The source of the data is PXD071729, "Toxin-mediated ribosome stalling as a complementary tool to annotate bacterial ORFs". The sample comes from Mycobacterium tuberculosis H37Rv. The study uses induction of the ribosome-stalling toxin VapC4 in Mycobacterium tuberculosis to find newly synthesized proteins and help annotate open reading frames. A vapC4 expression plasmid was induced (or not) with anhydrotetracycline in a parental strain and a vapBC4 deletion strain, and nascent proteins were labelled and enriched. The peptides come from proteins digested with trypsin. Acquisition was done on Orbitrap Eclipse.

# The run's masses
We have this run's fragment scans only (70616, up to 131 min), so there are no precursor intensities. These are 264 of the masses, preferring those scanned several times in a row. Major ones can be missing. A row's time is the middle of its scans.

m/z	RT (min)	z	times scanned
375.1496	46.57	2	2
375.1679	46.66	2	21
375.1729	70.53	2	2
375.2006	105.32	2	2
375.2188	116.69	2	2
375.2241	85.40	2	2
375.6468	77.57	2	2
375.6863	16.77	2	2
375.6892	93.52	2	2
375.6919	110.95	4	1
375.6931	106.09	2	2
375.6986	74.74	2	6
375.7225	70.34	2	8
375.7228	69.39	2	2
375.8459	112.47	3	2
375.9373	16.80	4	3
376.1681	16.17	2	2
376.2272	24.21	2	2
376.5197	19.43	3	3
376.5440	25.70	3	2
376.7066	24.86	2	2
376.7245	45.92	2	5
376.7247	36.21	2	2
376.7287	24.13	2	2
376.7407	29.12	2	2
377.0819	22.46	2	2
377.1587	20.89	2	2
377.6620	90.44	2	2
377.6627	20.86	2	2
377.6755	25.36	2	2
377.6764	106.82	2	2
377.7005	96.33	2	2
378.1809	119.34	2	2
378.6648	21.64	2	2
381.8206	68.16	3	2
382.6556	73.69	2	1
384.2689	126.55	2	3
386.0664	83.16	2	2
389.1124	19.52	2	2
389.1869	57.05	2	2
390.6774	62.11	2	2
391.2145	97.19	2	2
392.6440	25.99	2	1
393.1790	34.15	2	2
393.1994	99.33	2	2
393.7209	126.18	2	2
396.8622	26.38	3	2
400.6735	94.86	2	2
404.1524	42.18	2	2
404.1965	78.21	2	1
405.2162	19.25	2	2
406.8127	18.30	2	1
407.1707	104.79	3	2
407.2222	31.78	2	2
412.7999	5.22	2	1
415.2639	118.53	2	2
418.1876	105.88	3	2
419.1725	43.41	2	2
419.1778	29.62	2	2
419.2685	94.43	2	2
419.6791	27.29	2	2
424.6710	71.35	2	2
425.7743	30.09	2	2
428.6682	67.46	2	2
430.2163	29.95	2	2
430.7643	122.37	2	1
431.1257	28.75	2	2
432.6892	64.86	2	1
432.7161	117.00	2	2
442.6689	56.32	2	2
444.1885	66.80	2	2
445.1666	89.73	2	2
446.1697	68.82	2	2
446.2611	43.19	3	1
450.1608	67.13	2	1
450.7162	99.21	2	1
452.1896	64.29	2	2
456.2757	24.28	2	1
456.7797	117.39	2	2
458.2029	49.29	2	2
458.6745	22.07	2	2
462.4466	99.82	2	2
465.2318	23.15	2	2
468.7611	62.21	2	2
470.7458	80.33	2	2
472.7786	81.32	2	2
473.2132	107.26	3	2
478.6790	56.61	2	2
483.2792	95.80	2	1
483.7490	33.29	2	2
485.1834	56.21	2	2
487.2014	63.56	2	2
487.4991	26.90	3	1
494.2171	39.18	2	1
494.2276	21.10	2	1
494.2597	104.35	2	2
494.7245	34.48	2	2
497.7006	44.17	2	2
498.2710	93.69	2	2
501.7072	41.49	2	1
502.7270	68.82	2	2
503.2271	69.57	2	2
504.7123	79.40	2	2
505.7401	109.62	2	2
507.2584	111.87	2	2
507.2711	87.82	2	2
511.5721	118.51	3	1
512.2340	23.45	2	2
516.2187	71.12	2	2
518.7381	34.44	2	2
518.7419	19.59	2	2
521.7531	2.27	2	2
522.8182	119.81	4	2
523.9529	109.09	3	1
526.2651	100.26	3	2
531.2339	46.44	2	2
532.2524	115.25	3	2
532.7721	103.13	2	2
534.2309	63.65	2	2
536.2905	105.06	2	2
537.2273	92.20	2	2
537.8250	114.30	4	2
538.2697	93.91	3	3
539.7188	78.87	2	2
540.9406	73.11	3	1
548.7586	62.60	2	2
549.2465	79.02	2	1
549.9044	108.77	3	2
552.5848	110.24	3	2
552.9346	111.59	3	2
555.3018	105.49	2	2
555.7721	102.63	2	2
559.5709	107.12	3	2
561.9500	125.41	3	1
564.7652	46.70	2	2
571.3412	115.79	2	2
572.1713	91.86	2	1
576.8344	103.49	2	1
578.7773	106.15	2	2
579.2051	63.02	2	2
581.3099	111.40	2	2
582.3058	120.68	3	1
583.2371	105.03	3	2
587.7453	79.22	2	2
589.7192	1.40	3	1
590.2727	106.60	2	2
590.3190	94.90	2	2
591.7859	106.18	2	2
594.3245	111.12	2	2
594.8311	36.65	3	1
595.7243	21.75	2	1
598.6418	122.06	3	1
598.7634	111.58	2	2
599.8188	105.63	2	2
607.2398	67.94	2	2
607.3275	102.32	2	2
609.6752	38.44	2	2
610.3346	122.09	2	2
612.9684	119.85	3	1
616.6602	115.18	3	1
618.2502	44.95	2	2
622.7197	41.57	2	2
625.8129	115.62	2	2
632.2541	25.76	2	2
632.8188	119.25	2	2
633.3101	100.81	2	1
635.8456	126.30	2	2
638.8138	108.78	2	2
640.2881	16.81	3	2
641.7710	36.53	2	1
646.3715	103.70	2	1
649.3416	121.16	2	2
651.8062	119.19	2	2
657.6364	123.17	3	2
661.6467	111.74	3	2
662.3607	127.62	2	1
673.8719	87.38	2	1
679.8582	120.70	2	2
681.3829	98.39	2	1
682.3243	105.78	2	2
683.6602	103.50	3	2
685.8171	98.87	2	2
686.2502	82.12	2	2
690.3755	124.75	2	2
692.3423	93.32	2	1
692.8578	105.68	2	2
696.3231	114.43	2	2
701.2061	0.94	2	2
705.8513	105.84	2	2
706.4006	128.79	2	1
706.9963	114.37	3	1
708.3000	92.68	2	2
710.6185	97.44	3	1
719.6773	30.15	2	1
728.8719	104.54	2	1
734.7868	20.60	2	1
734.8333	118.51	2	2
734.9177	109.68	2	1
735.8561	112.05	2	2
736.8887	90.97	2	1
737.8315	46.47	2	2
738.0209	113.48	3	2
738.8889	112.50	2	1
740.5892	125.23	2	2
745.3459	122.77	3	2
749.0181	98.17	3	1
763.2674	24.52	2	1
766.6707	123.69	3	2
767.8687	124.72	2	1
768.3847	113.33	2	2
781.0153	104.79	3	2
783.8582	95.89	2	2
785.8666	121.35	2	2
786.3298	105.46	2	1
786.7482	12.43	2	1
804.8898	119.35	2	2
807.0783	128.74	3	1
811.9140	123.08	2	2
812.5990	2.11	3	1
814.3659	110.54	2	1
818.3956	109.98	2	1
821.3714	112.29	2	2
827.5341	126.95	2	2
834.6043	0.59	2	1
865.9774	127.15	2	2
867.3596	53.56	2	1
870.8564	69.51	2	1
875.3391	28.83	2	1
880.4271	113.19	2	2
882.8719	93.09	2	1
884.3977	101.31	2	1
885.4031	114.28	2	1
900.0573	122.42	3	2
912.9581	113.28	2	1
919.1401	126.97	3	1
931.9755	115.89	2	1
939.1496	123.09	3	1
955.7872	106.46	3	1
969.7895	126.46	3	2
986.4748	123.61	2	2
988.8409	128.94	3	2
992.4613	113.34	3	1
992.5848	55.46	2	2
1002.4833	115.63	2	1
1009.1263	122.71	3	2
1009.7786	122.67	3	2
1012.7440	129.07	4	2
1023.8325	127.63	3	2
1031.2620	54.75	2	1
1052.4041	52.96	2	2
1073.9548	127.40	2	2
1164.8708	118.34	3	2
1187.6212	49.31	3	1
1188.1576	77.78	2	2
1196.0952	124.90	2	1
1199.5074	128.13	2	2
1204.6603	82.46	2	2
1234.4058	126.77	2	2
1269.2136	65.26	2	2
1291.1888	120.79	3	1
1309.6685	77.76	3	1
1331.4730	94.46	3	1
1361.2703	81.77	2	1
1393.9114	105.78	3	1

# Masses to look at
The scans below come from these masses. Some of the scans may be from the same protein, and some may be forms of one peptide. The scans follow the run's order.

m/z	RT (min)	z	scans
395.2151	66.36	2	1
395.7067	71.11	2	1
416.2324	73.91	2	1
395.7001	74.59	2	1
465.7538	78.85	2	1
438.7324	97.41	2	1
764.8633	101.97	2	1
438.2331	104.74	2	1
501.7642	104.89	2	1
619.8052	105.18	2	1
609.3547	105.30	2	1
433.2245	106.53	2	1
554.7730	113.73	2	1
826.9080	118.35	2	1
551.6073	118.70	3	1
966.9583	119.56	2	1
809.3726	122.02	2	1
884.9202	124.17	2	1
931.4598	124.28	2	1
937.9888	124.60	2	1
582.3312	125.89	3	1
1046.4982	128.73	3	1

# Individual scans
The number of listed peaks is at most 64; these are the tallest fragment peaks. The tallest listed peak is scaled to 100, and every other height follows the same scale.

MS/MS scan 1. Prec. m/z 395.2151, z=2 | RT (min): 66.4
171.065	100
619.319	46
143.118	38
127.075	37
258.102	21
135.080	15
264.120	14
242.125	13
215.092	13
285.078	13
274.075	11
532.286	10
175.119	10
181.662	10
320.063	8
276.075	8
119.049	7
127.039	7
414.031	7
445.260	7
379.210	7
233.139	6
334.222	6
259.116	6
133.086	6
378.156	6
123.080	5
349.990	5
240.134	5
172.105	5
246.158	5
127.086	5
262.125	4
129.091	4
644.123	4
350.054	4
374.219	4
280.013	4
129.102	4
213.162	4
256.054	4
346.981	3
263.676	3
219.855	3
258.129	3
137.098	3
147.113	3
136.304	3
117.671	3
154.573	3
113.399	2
Peptide: AVSSAQAR
Probability: 0.99
From: DNA gyrase subunit B (gyrB, P9WG45)
Peak assignments: {"619.319": "y6", "143.118": "a2", "532.286": "y5", "175.119": "y1", "445.260": "y4", "240.134": "b3-H2O", "246.158": "y2", "374.219": "y3", "258.129": "y5-NH3 2+"}

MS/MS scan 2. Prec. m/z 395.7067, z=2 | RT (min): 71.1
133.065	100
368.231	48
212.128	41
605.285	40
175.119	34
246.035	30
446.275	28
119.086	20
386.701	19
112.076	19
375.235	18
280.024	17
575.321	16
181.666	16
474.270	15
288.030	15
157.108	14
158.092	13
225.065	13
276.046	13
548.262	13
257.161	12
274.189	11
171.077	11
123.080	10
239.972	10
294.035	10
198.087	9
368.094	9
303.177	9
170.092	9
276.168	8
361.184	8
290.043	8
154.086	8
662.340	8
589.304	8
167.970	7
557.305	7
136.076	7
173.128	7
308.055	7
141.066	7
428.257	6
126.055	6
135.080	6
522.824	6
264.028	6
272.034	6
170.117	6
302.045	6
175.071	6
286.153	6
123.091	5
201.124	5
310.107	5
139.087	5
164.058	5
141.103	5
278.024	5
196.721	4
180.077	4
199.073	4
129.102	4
Peptide: QSEATVR
Probability: 0.99
From: Probable transcriptional regulatory protein (Probably AsnC-family) (Rv3050c, I6XG13)
Peak assignments: {"175.119": "y1", "446.275": "y4", "386.701": "precursor-H2O 2+", "375.235": "y3", "575.321": "y5", "157.108": "y1-H2O", "158.092": "y1-NH3", "257.161": "y2-NH3", "274.189": "y2", "198.087": "b2-H2O", "662.340": "y6", "557.305": "y5-H2O", "428.257": "y4-H2O", "199.073": "b2-NH3"}

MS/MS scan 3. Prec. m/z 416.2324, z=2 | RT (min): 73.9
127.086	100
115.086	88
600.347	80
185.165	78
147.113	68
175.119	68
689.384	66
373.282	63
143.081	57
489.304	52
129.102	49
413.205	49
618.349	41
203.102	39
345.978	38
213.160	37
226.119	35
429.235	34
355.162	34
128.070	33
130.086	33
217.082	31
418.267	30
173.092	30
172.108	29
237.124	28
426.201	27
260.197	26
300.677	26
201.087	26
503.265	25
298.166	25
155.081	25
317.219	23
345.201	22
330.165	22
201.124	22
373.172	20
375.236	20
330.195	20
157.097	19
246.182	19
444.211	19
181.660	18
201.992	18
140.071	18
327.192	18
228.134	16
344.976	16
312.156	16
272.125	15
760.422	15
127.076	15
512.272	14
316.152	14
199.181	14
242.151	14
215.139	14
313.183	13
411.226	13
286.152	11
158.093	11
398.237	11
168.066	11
Peptide: AAAEATAVK
Probability: 0.99
From: Protein Rv1269c (Rv1269c, P9WM45)
Peak assignments: {"115.086": "a2", "147.113": "y1", "689.384": "y7", "143.081": "b2", "489.304": "y5", "129.102": "y1-H2O", "618.349": "y6", "130.086": "y1-NH3", "418.267": "y4", "317.219": "y3", "201.124": "y4-NH3 2+", "373.172": "int(AEAT)", "246.182": "y2", "272.125": "int(AAE)", "760.422": "y8"}

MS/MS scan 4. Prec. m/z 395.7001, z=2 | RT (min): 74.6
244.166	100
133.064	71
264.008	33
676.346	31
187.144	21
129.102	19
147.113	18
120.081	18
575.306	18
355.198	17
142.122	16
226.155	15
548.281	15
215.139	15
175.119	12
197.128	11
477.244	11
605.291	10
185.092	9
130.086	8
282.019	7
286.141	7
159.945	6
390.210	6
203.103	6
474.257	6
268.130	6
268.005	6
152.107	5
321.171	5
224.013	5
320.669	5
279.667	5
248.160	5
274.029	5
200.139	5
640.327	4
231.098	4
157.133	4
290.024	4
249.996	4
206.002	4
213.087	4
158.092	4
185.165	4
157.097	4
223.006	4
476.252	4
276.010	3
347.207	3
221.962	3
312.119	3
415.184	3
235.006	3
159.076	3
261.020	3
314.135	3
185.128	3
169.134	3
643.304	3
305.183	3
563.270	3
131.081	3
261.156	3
Peptide: NIEEGTK
Probability: 0.80
From: Adenylate kinase (adk, P9WKF5), if the peptide is right
Peak assignments: {"676.346": "y6", "129.102": "y1-H2O", "147.113": "y1", "130.086": "y1-NH3", "248.160": "y2", "200.139": "a2", "305.183": "y3", "563.270": "y5"}

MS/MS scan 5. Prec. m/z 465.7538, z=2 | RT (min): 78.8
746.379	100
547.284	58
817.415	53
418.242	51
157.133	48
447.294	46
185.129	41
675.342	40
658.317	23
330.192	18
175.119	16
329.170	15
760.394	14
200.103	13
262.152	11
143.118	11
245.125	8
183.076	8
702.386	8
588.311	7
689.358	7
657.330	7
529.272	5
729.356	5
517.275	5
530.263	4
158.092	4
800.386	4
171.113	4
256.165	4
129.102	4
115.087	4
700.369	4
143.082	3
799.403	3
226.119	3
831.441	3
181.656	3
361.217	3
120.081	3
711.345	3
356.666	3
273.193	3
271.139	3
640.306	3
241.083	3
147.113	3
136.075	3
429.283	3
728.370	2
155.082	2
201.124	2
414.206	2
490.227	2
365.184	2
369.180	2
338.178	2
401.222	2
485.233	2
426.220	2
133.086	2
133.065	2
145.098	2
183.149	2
Peptide: LAAQEGVSR
Probability: 0.99
From: Putative antitoxin VapB10 (vapB10, P9WLZ1)
Peak assignments: {"746.379": "y7", "547.284": "y5", "817.415": "y8", "418.242": "y4", "157.133": "a2", "185.129": "b2", "675.342": "y6", "658.317": "y6-NH3", "175.119": "y1", "329.170": "y6-H2O 2+", "200.103": "int(AQ)", "262.152": "y2", "245.125": "y2-NH3", "657.330": "y6-H2O", "529.272": "y5-H2O", "729.356": "y7-NH3", "530.263": "y5-NH3", "158.092": "y1-NH3", "800.386": "y8-NH3", "256.165": "b3", "115.087": "int(AA-CO)", "143.082": "int(AA)", "799.403": "y8-H2O", "361.217": "y3", "271.139": "int(AAQ)", "728.370": "y7-H2O", "365.184": "y7-NH3 2+", "338.178": "y6 2+"}

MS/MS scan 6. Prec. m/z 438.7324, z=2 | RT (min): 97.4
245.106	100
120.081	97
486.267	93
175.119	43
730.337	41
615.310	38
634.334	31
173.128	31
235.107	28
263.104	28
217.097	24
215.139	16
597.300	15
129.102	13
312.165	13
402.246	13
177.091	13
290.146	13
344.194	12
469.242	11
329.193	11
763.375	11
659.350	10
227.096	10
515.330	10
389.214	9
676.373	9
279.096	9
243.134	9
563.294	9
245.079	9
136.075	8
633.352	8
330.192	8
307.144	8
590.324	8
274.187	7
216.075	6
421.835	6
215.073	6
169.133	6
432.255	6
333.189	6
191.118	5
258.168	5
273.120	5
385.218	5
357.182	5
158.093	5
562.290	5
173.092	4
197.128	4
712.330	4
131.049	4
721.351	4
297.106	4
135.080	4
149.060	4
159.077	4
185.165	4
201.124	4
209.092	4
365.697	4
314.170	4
Peptide: IEAAYPGR
Probability: 0.98
From: Conserved protein (Rv3463, I6X7D4)
Peak assignments: {"175.119": "y1", "634.334": "y6", "215.139": "a2", "312.165": "y3-NH3", "329.193": "y3", "763.375": "y7", "243.134": "b2", "563.294": "y5", "136.075": "imm(Y)", "158.093": "y1-NH3", "314.170": "b3"}
Another precursor seems to contribute: FDEPVDR [z=2] - b2 263.104, y2 290.146, y3 389.214, y4 486.267, y5 615.310, y6 730.337

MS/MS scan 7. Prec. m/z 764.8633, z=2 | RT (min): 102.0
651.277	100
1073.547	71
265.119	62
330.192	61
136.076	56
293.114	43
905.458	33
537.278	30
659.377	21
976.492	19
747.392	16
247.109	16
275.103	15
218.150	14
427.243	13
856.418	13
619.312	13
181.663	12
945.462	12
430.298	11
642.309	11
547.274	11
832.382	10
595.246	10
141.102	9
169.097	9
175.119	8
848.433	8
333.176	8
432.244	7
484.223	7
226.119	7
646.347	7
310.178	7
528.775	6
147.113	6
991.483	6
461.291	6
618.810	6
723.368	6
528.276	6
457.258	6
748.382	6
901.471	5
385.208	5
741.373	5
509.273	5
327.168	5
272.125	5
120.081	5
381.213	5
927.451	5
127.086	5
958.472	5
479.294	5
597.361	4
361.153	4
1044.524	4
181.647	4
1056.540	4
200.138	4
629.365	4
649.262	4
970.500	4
Peptide: EYYPAGTTVDVDAK
Probability: 0.99
From: L,D-transpeptidase 5 (lprQ, P9WKV3)
Peak assignments: {"1073.547": "y11", "265.119": "a2", "136.076": "imm(Y)", "293.114": "b2", "905.458": "y9", "537.278": "y11 2+", "976.492": "y10", "747.392": "y7", "275.103": "b2-H2O", "218.150": "y2", "547.274": "y5", "141.102": "int(PA-CO)", "169.097": "int(PA)", "848.433": "y8", "333.176": "y3", "432.244": "y4", "226.119": "int(PAG)", "646.347": "y6", "528.775": "y11-H2O 2+ M+1", "147.113": "y1", "618.810": "y12 2+", "528.276": "y11-H2O 2+", "327.168": "int(PAGT)", "200.138": "y2-H2O"}

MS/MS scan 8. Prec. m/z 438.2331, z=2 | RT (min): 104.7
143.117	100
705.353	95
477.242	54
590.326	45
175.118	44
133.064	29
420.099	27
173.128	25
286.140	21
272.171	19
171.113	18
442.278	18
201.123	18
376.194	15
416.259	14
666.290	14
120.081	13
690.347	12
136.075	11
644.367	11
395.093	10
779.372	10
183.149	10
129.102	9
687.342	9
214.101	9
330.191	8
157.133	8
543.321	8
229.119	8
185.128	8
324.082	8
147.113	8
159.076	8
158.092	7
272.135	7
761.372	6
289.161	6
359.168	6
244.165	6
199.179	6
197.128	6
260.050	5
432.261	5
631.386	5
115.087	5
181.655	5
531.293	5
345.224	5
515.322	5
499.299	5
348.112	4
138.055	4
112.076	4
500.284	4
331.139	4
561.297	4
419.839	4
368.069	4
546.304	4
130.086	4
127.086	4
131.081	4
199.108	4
Peptide: GIDLTSNR
Probability: 0.99
From: Antitoxin VapB31 (vapB31, O53811)
Peak assignments: {"143.117": "a2", "705.353": "y6", "477.242": "y4", "590.326": "y5", "175.118": "y1", "286.140": "b3", "171.113": "b2", "201.123": "int(ID-CO)", "376.194": "y3", "687.342": "y6-H2O", "229.119": "int(ID)", "158.092": "y1-NH3", "272.135": "y2-NH3", "289.161": "y2", "359.168": "y3-NH3"}

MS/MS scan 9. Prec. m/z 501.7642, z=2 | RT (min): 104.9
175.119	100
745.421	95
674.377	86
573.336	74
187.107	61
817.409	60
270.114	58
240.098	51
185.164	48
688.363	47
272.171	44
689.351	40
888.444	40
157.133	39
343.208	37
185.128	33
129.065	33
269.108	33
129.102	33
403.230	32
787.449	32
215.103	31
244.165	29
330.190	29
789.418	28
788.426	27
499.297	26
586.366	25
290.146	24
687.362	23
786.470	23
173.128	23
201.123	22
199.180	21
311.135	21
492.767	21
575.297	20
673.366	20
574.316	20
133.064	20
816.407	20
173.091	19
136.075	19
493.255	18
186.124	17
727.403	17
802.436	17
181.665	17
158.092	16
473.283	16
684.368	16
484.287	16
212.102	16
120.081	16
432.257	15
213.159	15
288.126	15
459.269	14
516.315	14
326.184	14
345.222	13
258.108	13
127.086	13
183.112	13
Peptide: EQATGLIDR
Probability: 0.99
From: Conserved protein (Rv2135c, O06240)
Peak assignments: {"175.119": "y1", "745.421": "y7", "674.377": "y6", "573.336": "y5", "240.098": "b2-H2O", "403.230": "y3", "290.146": "y2", "311.135": "b3-H2O", "493.255": "precursor-NH3 2+", "727.403": "y7-H2O", "158.092": "y1-NH3", "516.315": "y4", "258.108": "b2"}
Another precursor seems to contribute: IAEGMGVPAR [z=2] - b2 185.128, y3 343.208, y5 499.297, y7 687.362, y8 816.407

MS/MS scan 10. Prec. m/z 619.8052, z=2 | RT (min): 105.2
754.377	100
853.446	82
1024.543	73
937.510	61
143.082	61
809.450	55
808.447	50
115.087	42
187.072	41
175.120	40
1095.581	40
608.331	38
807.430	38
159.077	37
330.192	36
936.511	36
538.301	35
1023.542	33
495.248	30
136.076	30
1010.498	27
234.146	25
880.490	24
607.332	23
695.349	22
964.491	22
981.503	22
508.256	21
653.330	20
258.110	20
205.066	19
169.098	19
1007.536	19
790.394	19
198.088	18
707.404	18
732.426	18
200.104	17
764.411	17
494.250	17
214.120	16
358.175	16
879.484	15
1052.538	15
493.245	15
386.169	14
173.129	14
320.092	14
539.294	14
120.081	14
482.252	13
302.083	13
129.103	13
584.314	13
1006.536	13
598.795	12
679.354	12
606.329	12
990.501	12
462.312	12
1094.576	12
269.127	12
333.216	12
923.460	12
Peptide: DAAQVTDSYLR
Probability: 0.99
From: proline dehydrogenase (Rv1188, O50444)
Peak assignments: {"754.377": "y6", "853.446": "y7", "187.072": "b2", "175.120": "y1", "159.077": "a2", "538.301": "y4", "136.076": "imm(Y)", "981.503": "y8", "653.330": "y5", "258.110": "b3", "358.175": "a4", "1052.538": "y9", "386.169": "b4", "482.252": "y8-H2O 2+"}

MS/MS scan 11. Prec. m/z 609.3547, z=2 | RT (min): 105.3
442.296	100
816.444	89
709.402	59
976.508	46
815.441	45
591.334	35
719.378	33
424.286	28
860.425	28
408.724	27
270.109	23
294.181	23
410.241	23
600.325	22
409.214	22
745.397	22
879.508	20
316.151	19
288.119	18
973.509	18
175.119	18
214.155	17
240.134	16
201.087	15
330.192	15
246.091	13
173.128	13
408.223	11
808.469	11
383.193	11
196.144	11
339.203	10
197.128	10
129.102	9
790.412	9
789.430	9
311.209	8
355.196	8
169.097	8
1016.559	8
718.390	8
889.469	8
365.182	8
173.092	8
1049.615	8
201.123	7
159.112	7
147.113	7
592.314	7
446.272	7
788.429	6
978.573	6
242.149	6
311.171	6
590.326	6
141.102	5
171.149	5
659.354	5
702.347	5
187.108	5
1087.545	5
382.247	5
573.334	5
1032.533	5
Peptide: PAAVAVPTPAPAR
Probability: 0.99
From: Conserved alanine valine rich protein (Rv3212, O05854)
Peak assignments: {"709.402": "y7", "410.241": "b5", "879.508": "y9", "175.119": "y1", "240.134": "b3", "808.469": "y8", "339.203": "b4", "311.209": "a4", "169.097": "b2", "1049.615": "y11", "978.573": "y10", "141.102": "a2", "382.247": "a5"}

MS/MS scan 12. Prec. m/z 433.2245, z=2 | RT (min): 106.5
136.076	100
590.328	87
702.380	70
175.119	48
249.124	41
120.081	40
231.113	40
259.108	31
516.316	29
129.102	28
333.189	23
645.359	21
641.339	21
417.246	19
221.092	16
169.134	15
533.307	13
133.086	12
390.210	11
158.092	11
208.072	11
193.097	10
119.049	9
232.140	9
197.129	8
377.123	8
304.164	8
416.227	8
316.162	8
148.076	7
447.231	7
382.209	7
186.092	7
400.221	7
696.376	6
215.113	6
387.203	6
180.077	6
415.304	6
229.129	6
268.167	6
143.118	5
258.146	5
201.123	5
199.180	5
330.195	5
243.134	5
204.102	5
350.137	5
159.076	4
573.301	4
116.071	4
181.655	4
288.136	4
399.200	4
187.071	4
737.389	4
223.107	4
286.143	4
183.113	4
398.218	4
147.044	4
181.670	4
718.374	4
Peptide: YGEVLER
Probability: 0.99
From: L-threonine dehydratase biosynthetic IlvA (ilvA, P9WG95)
Peak assignments: {"136.076": "imm(Y)", "702.380": "y6", "175.119": "y1", "516.316": "y4", "645.359": "y5", "417.246": "y3", "221.092": "b2", "158.092": "y1-NH3", "193.097": "a2", "304.164": "y2", "400.221": "y3-NH3", "350.137": "b3", "286.143": "int(GEV)"}

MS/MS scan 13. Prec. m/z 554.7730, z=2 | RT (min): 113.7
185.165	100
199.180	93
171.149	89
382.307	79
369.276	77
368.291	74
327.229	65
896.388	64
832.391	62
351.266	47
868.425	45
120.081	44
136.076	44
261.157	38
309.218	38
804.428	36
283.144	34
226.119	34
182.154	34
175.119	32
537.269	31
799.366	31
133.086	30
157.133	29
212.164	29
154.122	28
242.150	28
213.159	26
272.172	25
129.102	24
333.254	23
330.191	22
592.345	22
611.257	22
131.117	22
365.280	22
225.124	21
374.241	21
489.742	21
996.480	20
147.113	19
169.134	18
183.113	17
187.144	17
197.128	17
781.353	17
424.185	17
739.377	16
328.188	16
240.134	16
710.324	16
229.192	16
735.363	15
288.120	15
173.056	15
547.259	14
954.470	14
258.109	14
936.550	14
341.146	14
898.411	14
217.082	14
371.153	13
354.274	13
Peptide: LVDAVAMM(+15.99)DK
Probability: 0.50
Close rivals: LVDAVAM(+15.99)MDK, 0.40
From: Nucleoside triphosphate pyrophosphohydrolase (mazG, P96379)
Peak assignments (best match): {"185.165": "a2", "896.388": "y8", "832.391": "y8-CH4SO", "213.159": "b2", "129.102": "y1-H2O", "611.257": "y5", "147.113": "y1", "781.353": "y7", "328.188": "b3", "710.324": "y6", "547.259": "y5-CH4SO"}

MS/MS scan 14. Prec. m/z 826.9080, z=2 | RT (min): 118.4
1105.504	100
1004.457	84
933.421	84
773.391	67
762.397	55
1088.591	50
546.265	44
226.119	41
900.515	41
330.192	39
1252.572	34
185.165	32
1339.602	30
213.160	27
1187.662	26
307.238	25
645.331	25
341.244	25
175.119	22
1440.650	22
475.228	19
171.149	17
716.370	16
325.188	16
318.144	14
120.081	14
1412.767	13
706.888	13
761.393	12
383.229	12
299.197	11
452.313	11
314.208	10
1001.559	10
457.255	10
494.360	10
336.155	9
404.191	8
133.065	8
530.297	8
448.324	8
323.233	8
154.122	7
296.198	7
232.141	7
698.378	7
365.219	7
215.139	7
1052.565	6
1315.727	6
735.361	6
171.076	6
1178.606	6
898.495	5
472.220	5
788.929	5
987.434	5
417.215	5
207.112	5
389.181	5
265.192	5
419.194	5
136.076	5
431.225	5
Peptide: VLTSFTAC(+57.02)GAVAANDR
Probability: 0.99
From: Protein Rv1269c (Rv1269c, P9WM45)
Peak assignments: {"1105.504": "y11", "1004.457": "y10", "933.421": "y9", "773.391": "y8", "546.265": "y5", "1252.572": "y12", "185.165": "a2", "1339.602": "y13", "213.160": "b2", "645.331": "y6", "175.119": "y1", "1440.650": "y14", "475.228": "y4", "716.370": "y7", "318.144": "int(TSF-H2O)", "120.081": "imm(F)", "383.229": "b4-H2O", "314.208": "b3", "336.155": "int(TSF)", "404.191": "y3", "530.297": "b5-H2O", "296.198": "b3-H2O", "215.139": "int(LT)", "987.434": "y10-NH3"}

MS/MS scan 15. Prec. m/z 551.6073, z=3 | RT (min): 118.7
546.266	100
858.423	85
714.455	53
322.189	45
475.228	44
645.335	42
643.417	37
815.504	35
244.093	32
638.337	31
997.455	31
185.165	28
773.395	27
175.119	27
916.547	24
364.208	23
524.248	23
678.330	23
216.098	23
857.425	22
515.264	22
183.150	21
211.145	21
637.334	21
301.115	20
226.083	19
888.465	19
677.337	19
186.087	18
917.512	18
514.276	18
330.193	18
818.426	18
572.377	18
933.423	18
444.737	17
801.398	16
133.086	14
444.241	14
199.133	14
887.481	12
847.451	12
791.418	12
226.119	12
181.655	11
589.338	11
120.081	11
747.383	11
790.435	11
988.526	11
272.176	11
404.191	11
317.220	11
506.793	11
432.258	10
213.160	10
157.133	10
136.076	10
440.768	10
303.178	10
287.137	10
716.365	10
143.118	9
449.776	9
The same neutral mass as scan 14, at another charge and at about the same time. Recurring here: that scan's y1, y3, y4, y5, y6, y7, y8 and y9.
Peptide: VLTSFTAC(+57.02)GAVAANDR
Probability: 0.99
From: Protein Rv1269c (Rv1269c, P9WM45)
Peak assignments: {"546.266": "y5", "475.228": "y4", "645.335": "y6", "185.165": "a2", "773.395": "y8", "175.119": "y1", "933.423": "y9", "120.081": "imm(F)", "404.191": "y3", "213.160": "b2", "716.365": "y7"}
Another precursor seems to contribute: NEGYISDFR [z=2] - b2 244.093, b3 301.115, y2 322.189, y4 524.248, y5 637.334, y7 857.425

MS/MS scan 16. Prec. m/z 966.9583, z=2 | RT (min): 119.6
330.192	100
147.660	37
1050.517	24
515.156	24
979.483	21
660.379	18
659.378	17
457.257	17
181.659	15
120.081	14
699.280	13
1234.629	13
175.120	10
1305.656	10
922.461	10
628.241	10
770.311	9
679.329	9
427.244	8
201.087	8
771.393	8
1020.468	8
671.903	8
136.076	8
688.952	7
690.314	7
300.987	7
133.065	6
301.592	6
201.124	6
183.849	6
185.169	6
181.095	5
Peptide: C(+39.99)AGGADLAAIAGFC(+57.02)AQAAVR
Probability: 0.35
From: Nicotinate-nucleotide--dimethylbenzimidazole phosphoribosyltransferase (cobT, P9WP85), if the peptide is right
Peak assignments: {"1050.517": "y10", "515.156": "b6", "979.483": "y9", "120.081": "imm(F)", "699.280": "b8", "1234.629": "y12", "175.120": "y1", "1305.656": "y13", "922.461": "y8", "628.241": "b7", "770.311": "b9"}

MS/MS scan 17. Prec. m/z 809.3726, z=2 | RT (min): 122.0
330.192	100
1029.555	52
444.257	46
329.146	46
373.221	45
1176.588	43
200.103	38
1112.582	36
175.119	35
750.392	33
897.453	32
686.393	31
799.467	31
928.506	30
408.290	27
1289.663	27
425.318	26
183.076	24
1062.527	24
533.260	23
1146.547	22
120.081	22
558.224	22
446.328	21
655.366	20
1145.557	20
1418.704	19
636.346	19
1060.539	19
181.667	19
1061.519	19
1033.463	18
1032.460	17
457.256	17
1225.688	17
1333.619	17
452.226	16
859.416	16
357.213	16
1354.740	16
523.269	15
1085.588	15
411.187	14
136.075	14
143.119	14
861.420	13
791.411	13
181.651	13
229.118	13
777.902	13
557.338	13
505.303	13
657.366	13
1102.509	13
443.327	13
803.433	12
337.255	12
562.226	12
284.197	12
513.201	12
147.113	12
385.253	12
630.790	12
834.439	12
Peptide: (-17.03)-QALDM(+15.99)YFNLANYR
Probability: 0.99
From: Conserved protein (Rv3463, I6X7D4)
Peak assignments: {"175.119": "y1", "750.392": "y6", "897.453": "y7", "183.076": "b2", "120.081": "imm(F)", "558.224": "b5", "636.346": "y5", "452.226": "y3", "523.269": "y4", "411.187": "b4", "136.075": "imm(Y)"}

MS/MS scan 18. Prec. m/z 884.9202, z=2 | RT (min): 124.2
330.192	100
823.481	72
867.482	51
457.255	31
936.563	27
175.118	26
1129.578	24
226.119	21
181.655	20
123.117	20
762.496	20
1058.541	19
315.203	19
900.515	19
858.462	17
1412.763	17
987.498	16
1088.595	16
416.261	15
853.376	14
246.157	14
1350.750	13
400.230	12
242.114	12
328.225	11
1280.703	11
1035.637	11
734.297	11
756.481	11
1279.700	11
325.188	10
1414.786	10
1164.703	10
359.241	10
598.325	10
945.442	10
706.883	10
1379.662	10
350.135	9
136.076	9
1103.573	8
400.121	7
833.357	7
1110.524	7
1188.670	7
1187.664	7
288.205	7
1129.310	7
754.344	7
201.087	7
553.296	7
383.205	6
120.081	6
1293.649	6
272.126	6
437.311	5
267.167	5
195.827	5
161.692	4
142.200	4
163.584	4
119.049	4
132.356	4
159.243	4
Peptide: STAESYAAEGNWAAAIR selected as M+1
Probability: 0.99
From: Probable conserved membrane protein (Rv3690, O69658)
Peak assignments: {"175.118": "y1", "1129.578": "y11", "1058.541": "y10", "858.462": "y8", "987.498": "y9", "242.114": "b3-H2O", "359.241": "y3", "1379.662": "y13", "136.076": "imm(Y)", "288.205": "y2"}

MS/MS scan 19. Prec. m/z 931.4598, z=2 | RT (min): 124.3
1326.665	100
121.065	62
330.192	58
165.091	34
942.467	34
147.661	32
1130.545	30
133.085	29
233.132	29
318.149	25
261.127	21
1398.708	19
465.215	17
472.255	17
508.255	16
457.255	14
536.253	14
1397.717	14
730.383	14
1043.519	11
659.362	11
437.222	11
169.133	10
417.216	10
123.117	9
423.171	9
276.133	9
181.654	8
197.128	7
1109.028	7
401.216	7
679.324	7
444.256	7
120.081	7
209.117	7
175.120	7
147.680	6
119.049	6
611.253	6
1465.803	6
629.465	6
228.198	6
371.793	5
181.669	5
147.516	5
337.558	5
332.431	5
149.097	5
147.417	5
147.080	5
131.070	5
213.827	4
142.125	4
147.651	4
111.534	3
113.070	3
Peptide: M(+15.99)IGFAPVSTPDAAAEAAAR
Probability: 0.99
From: Nicotinate-nucleotide--dimethylbenzimidazole phosphoribosyltransferase (cobT, P9WP85)
Peak assignments: {"1326.665": "y14", "942.467": "y10", "1130.545": "y12", "233.132": "a2", "318.149": "b3", "261.127": "b2", "465.215": "b4", "472.255": "b5-CH4SO", "536.253": "b5", "1397.717": "y15", "730.383": "y8", "1043.519": "y11", "437.222": "a4", "276.133": "int(GFA)", "197.128": "b2-CH4SO", "401.216": "b4-CH4SO", "120.081": "imm(F)", "175.120": "y1"}

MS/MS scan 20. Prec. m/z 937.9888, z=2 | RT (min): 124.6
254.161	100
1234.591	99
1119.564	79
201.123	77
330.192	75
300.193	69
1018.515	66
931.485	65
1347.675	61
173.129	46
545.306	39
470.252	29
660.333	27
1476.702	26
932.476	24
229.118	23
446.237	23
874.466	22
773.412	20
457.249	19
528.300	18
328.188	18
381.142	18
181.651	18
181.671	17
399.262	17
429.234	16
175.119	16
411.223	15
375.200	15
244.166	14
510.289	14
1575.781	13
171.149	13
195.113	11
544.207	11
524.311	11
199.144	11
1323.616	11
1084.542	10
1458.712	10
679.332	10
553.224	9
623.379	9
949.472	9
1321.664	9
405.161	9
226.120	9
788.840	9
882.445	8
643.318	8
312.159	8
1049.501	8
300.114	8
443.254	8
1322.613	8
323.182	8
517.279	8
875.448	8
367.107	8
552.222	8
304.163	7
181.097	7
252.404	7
Peptide: TVVVELDTSGTIDVAAER
Probability: 0.99
From: Valine--tRNA ligase (valS, P9WFS9)
Peak assignments: {"1234.591": "y12", "1119.564": "y11", "201.123": "b2", "300.193": "b3", "1018.515": "y10", "931.485": "y9", "1347.675": "y13", "173.129": "a2", "545.306": "y5", "660.333": "y6", "1476.702": "y14", "229.118": "int(VE)", "446.237": "y4", "874.466": "y8", "773.412": "y7", "457.249": "y9-H2O 2+", "528.300": "b5", "328.188": "int(VVE)", "399.262": "b4", "429.234": "int(TIDV)", "175.119": "y1", "375.200": "y3", "510.289": "b5-H2O", "1575.781": "y15", "171.149": "int(VV-CO)", "199.144": "int(VV)", "1084.542": "b11-H2O", "1458.712": "y14-H2O", "623.379": "b6-H2O", "304.163": "y2"}

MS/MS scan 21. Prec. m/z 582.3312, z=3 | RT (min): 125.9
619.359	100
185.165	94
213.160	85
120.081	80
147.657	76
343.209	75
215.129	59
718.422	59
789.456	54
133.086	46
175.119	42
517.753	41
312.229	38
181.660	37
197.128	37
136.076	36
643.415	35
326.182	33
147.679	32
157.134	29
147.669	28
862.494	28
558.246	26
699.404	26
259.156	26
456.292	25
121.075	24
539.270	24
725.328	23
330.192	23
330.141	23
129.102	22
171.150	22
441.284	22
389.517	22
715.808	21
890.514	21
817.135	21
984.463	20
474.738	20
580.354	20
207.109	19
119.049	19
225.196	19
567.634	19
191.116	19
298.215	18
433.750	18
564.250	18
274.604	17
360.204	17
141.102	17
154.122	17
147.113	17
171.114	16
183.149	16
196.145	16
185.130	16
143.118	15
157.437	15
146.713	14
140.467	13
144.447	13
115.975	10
Peptide: VLVVSQNNTAVYLPAR selected as M+1
Probability: 0.99
From: Conserved alanine valine rich protein (Rv3212, O05854)
Peak assignments: {"619.359": "y5", "185.165": "a2", "213.160": "b2", "343.209": "y3", "718.422": "y6", "789.456": "y7", "175.119": "y1", "312.229": "b3", "136.076": "imm(Y)", "326.182": "y3-NH3", "456.292": "y4", "330.141": "int(SQN)", "890.514": "y8"}

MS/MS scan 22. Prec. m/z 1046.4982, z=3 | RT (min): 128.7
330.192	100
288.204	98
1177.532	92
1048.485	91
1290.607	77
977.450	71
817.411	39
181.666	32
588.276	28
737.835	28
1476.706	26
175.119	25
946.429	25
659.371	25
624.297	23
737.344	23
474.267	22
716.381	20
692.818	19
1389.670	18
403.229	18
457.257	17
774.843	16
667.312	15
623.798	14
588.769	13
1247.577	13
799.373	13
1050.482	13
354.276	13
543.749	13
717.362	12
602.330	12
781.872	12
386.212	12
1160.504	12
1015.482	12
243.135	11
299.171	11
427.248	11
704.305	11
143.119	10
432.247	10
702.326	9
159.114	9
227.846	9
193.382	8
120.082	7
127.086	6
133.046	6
Peptide: GLQSGC(+57.02)TLESAAASSAAVSVLEAC(+57.02)TNQADLR
Probability: 0.99
From: Conserved alanine valine rich protein (Rv3212, O05854)
Peak assignments: {"288.204": "y2", "1177.532": "y10", "1048.485": "y9", "1290.607": "y11", "977.450": "y8", "817.411": "y7", "1476.706": "y13", "175.119": "y1", "946.429": "b9", "474.267": "y4", "716.381": "y6", "1389.670": "y12", "403.229": "y3", "799.373": "b8-H2O", "602.330": "y5", "1160.504": "y10-NH3", "243.135": "int(LE)", "299.171": "b3", "704.305": "b7", "143.119": "a2"}

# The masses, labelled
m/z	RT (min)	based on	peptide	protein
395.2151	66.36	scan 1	AVSSAQAR	gyrB
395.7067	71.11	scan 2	QSEATVR	Probable transcriptional regulatory protein (Probably AsnC-family) (I6XG13)
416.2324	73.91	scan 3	AAAEATAVK	Rv1269c
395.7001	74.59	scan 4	NIEEGTK (uncertain)	adk, if the peptide is right
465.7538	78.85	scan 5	LAAQEGVSR	vapB10
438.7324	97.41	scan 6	IEAAYPGR	Conserved protein (I6X7D4)
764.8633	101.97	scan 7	EYYPAGTTVDVDAK	lprQ
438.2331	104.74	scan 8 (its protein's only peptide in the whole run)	GIDLTSNR	vapB31 (rests on one peptide)
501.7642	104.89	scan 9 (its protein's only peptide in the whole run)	EQATGLIDR	Conserved protein (O06240) (rests on one peptide)
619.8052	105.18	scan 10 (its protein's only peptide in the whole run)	DAAQVTDSYLR	proline dehydrogenase (O50444) (rests on one peptide)
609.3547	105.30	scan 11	PAAVAVPTPAPAR	Conserved alanine valine rich protein (O05854)
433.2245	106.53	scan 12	YGEVLER	ilvA
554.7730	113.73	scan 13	LVDAVAMM(+15.99)DK (site uncertain)	mazG
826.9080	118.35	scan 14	VLTSFTAC(+57.02)GAVAANDR	Rv1269c
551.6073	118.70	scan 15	VLTSFTAC(+57.02)GAVAANDR	Rv1269c
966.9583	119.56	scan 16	C(+39.99)AGGADLAAIAGFC(+57.02)AQAAVR (only a guess)	cobT, if the peptide is right
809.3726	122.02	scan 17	(-17.03)-QALDM(+15.99)YFNLANYR	Conserved protein (I6X7D4)
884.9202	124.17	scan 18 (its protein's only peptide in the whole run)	STAESYAAEGNWAAAIR selected as M+1	Probable conserved membrane protein (O69658) (rests on one peptide)
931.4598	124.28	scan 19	M(+15.99)IGFAPVSTPDAAAEAAAR	cobT
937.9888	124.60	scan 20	TVVVELDTSGTIDVAAER	valS
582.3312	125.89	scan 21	VLVVSQNNTAVYLPAR selected as M+1	Conserved alanine valine rich protein (O05854)
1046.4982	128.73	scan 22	GLQSGC(+57.02)TLESAAASSAAVSVLEAC(+57.02)TNQADLR	Conserved alanine valine rich protein (O05854)

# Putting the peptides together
- Scans 3, 14 and 15: 2 peptides of Protein Rv1269c (Rv1269c, P9WM45). These scans cover residues 60-68 and 77-92 of its 124 residues.
- Scans 6 and 17: 2 peptides of Conserved protein (Rv3463, I6X7D4). These scans cover residues 88-95 and 199-211 of its 285 residues.
- Scans 11, 21 and 22: 3 peptides of Conserved alanine valine rich protein (Rv3212, O05854). These scans cover residues 42-54, 197-227 and 258-273 of its 407 residues.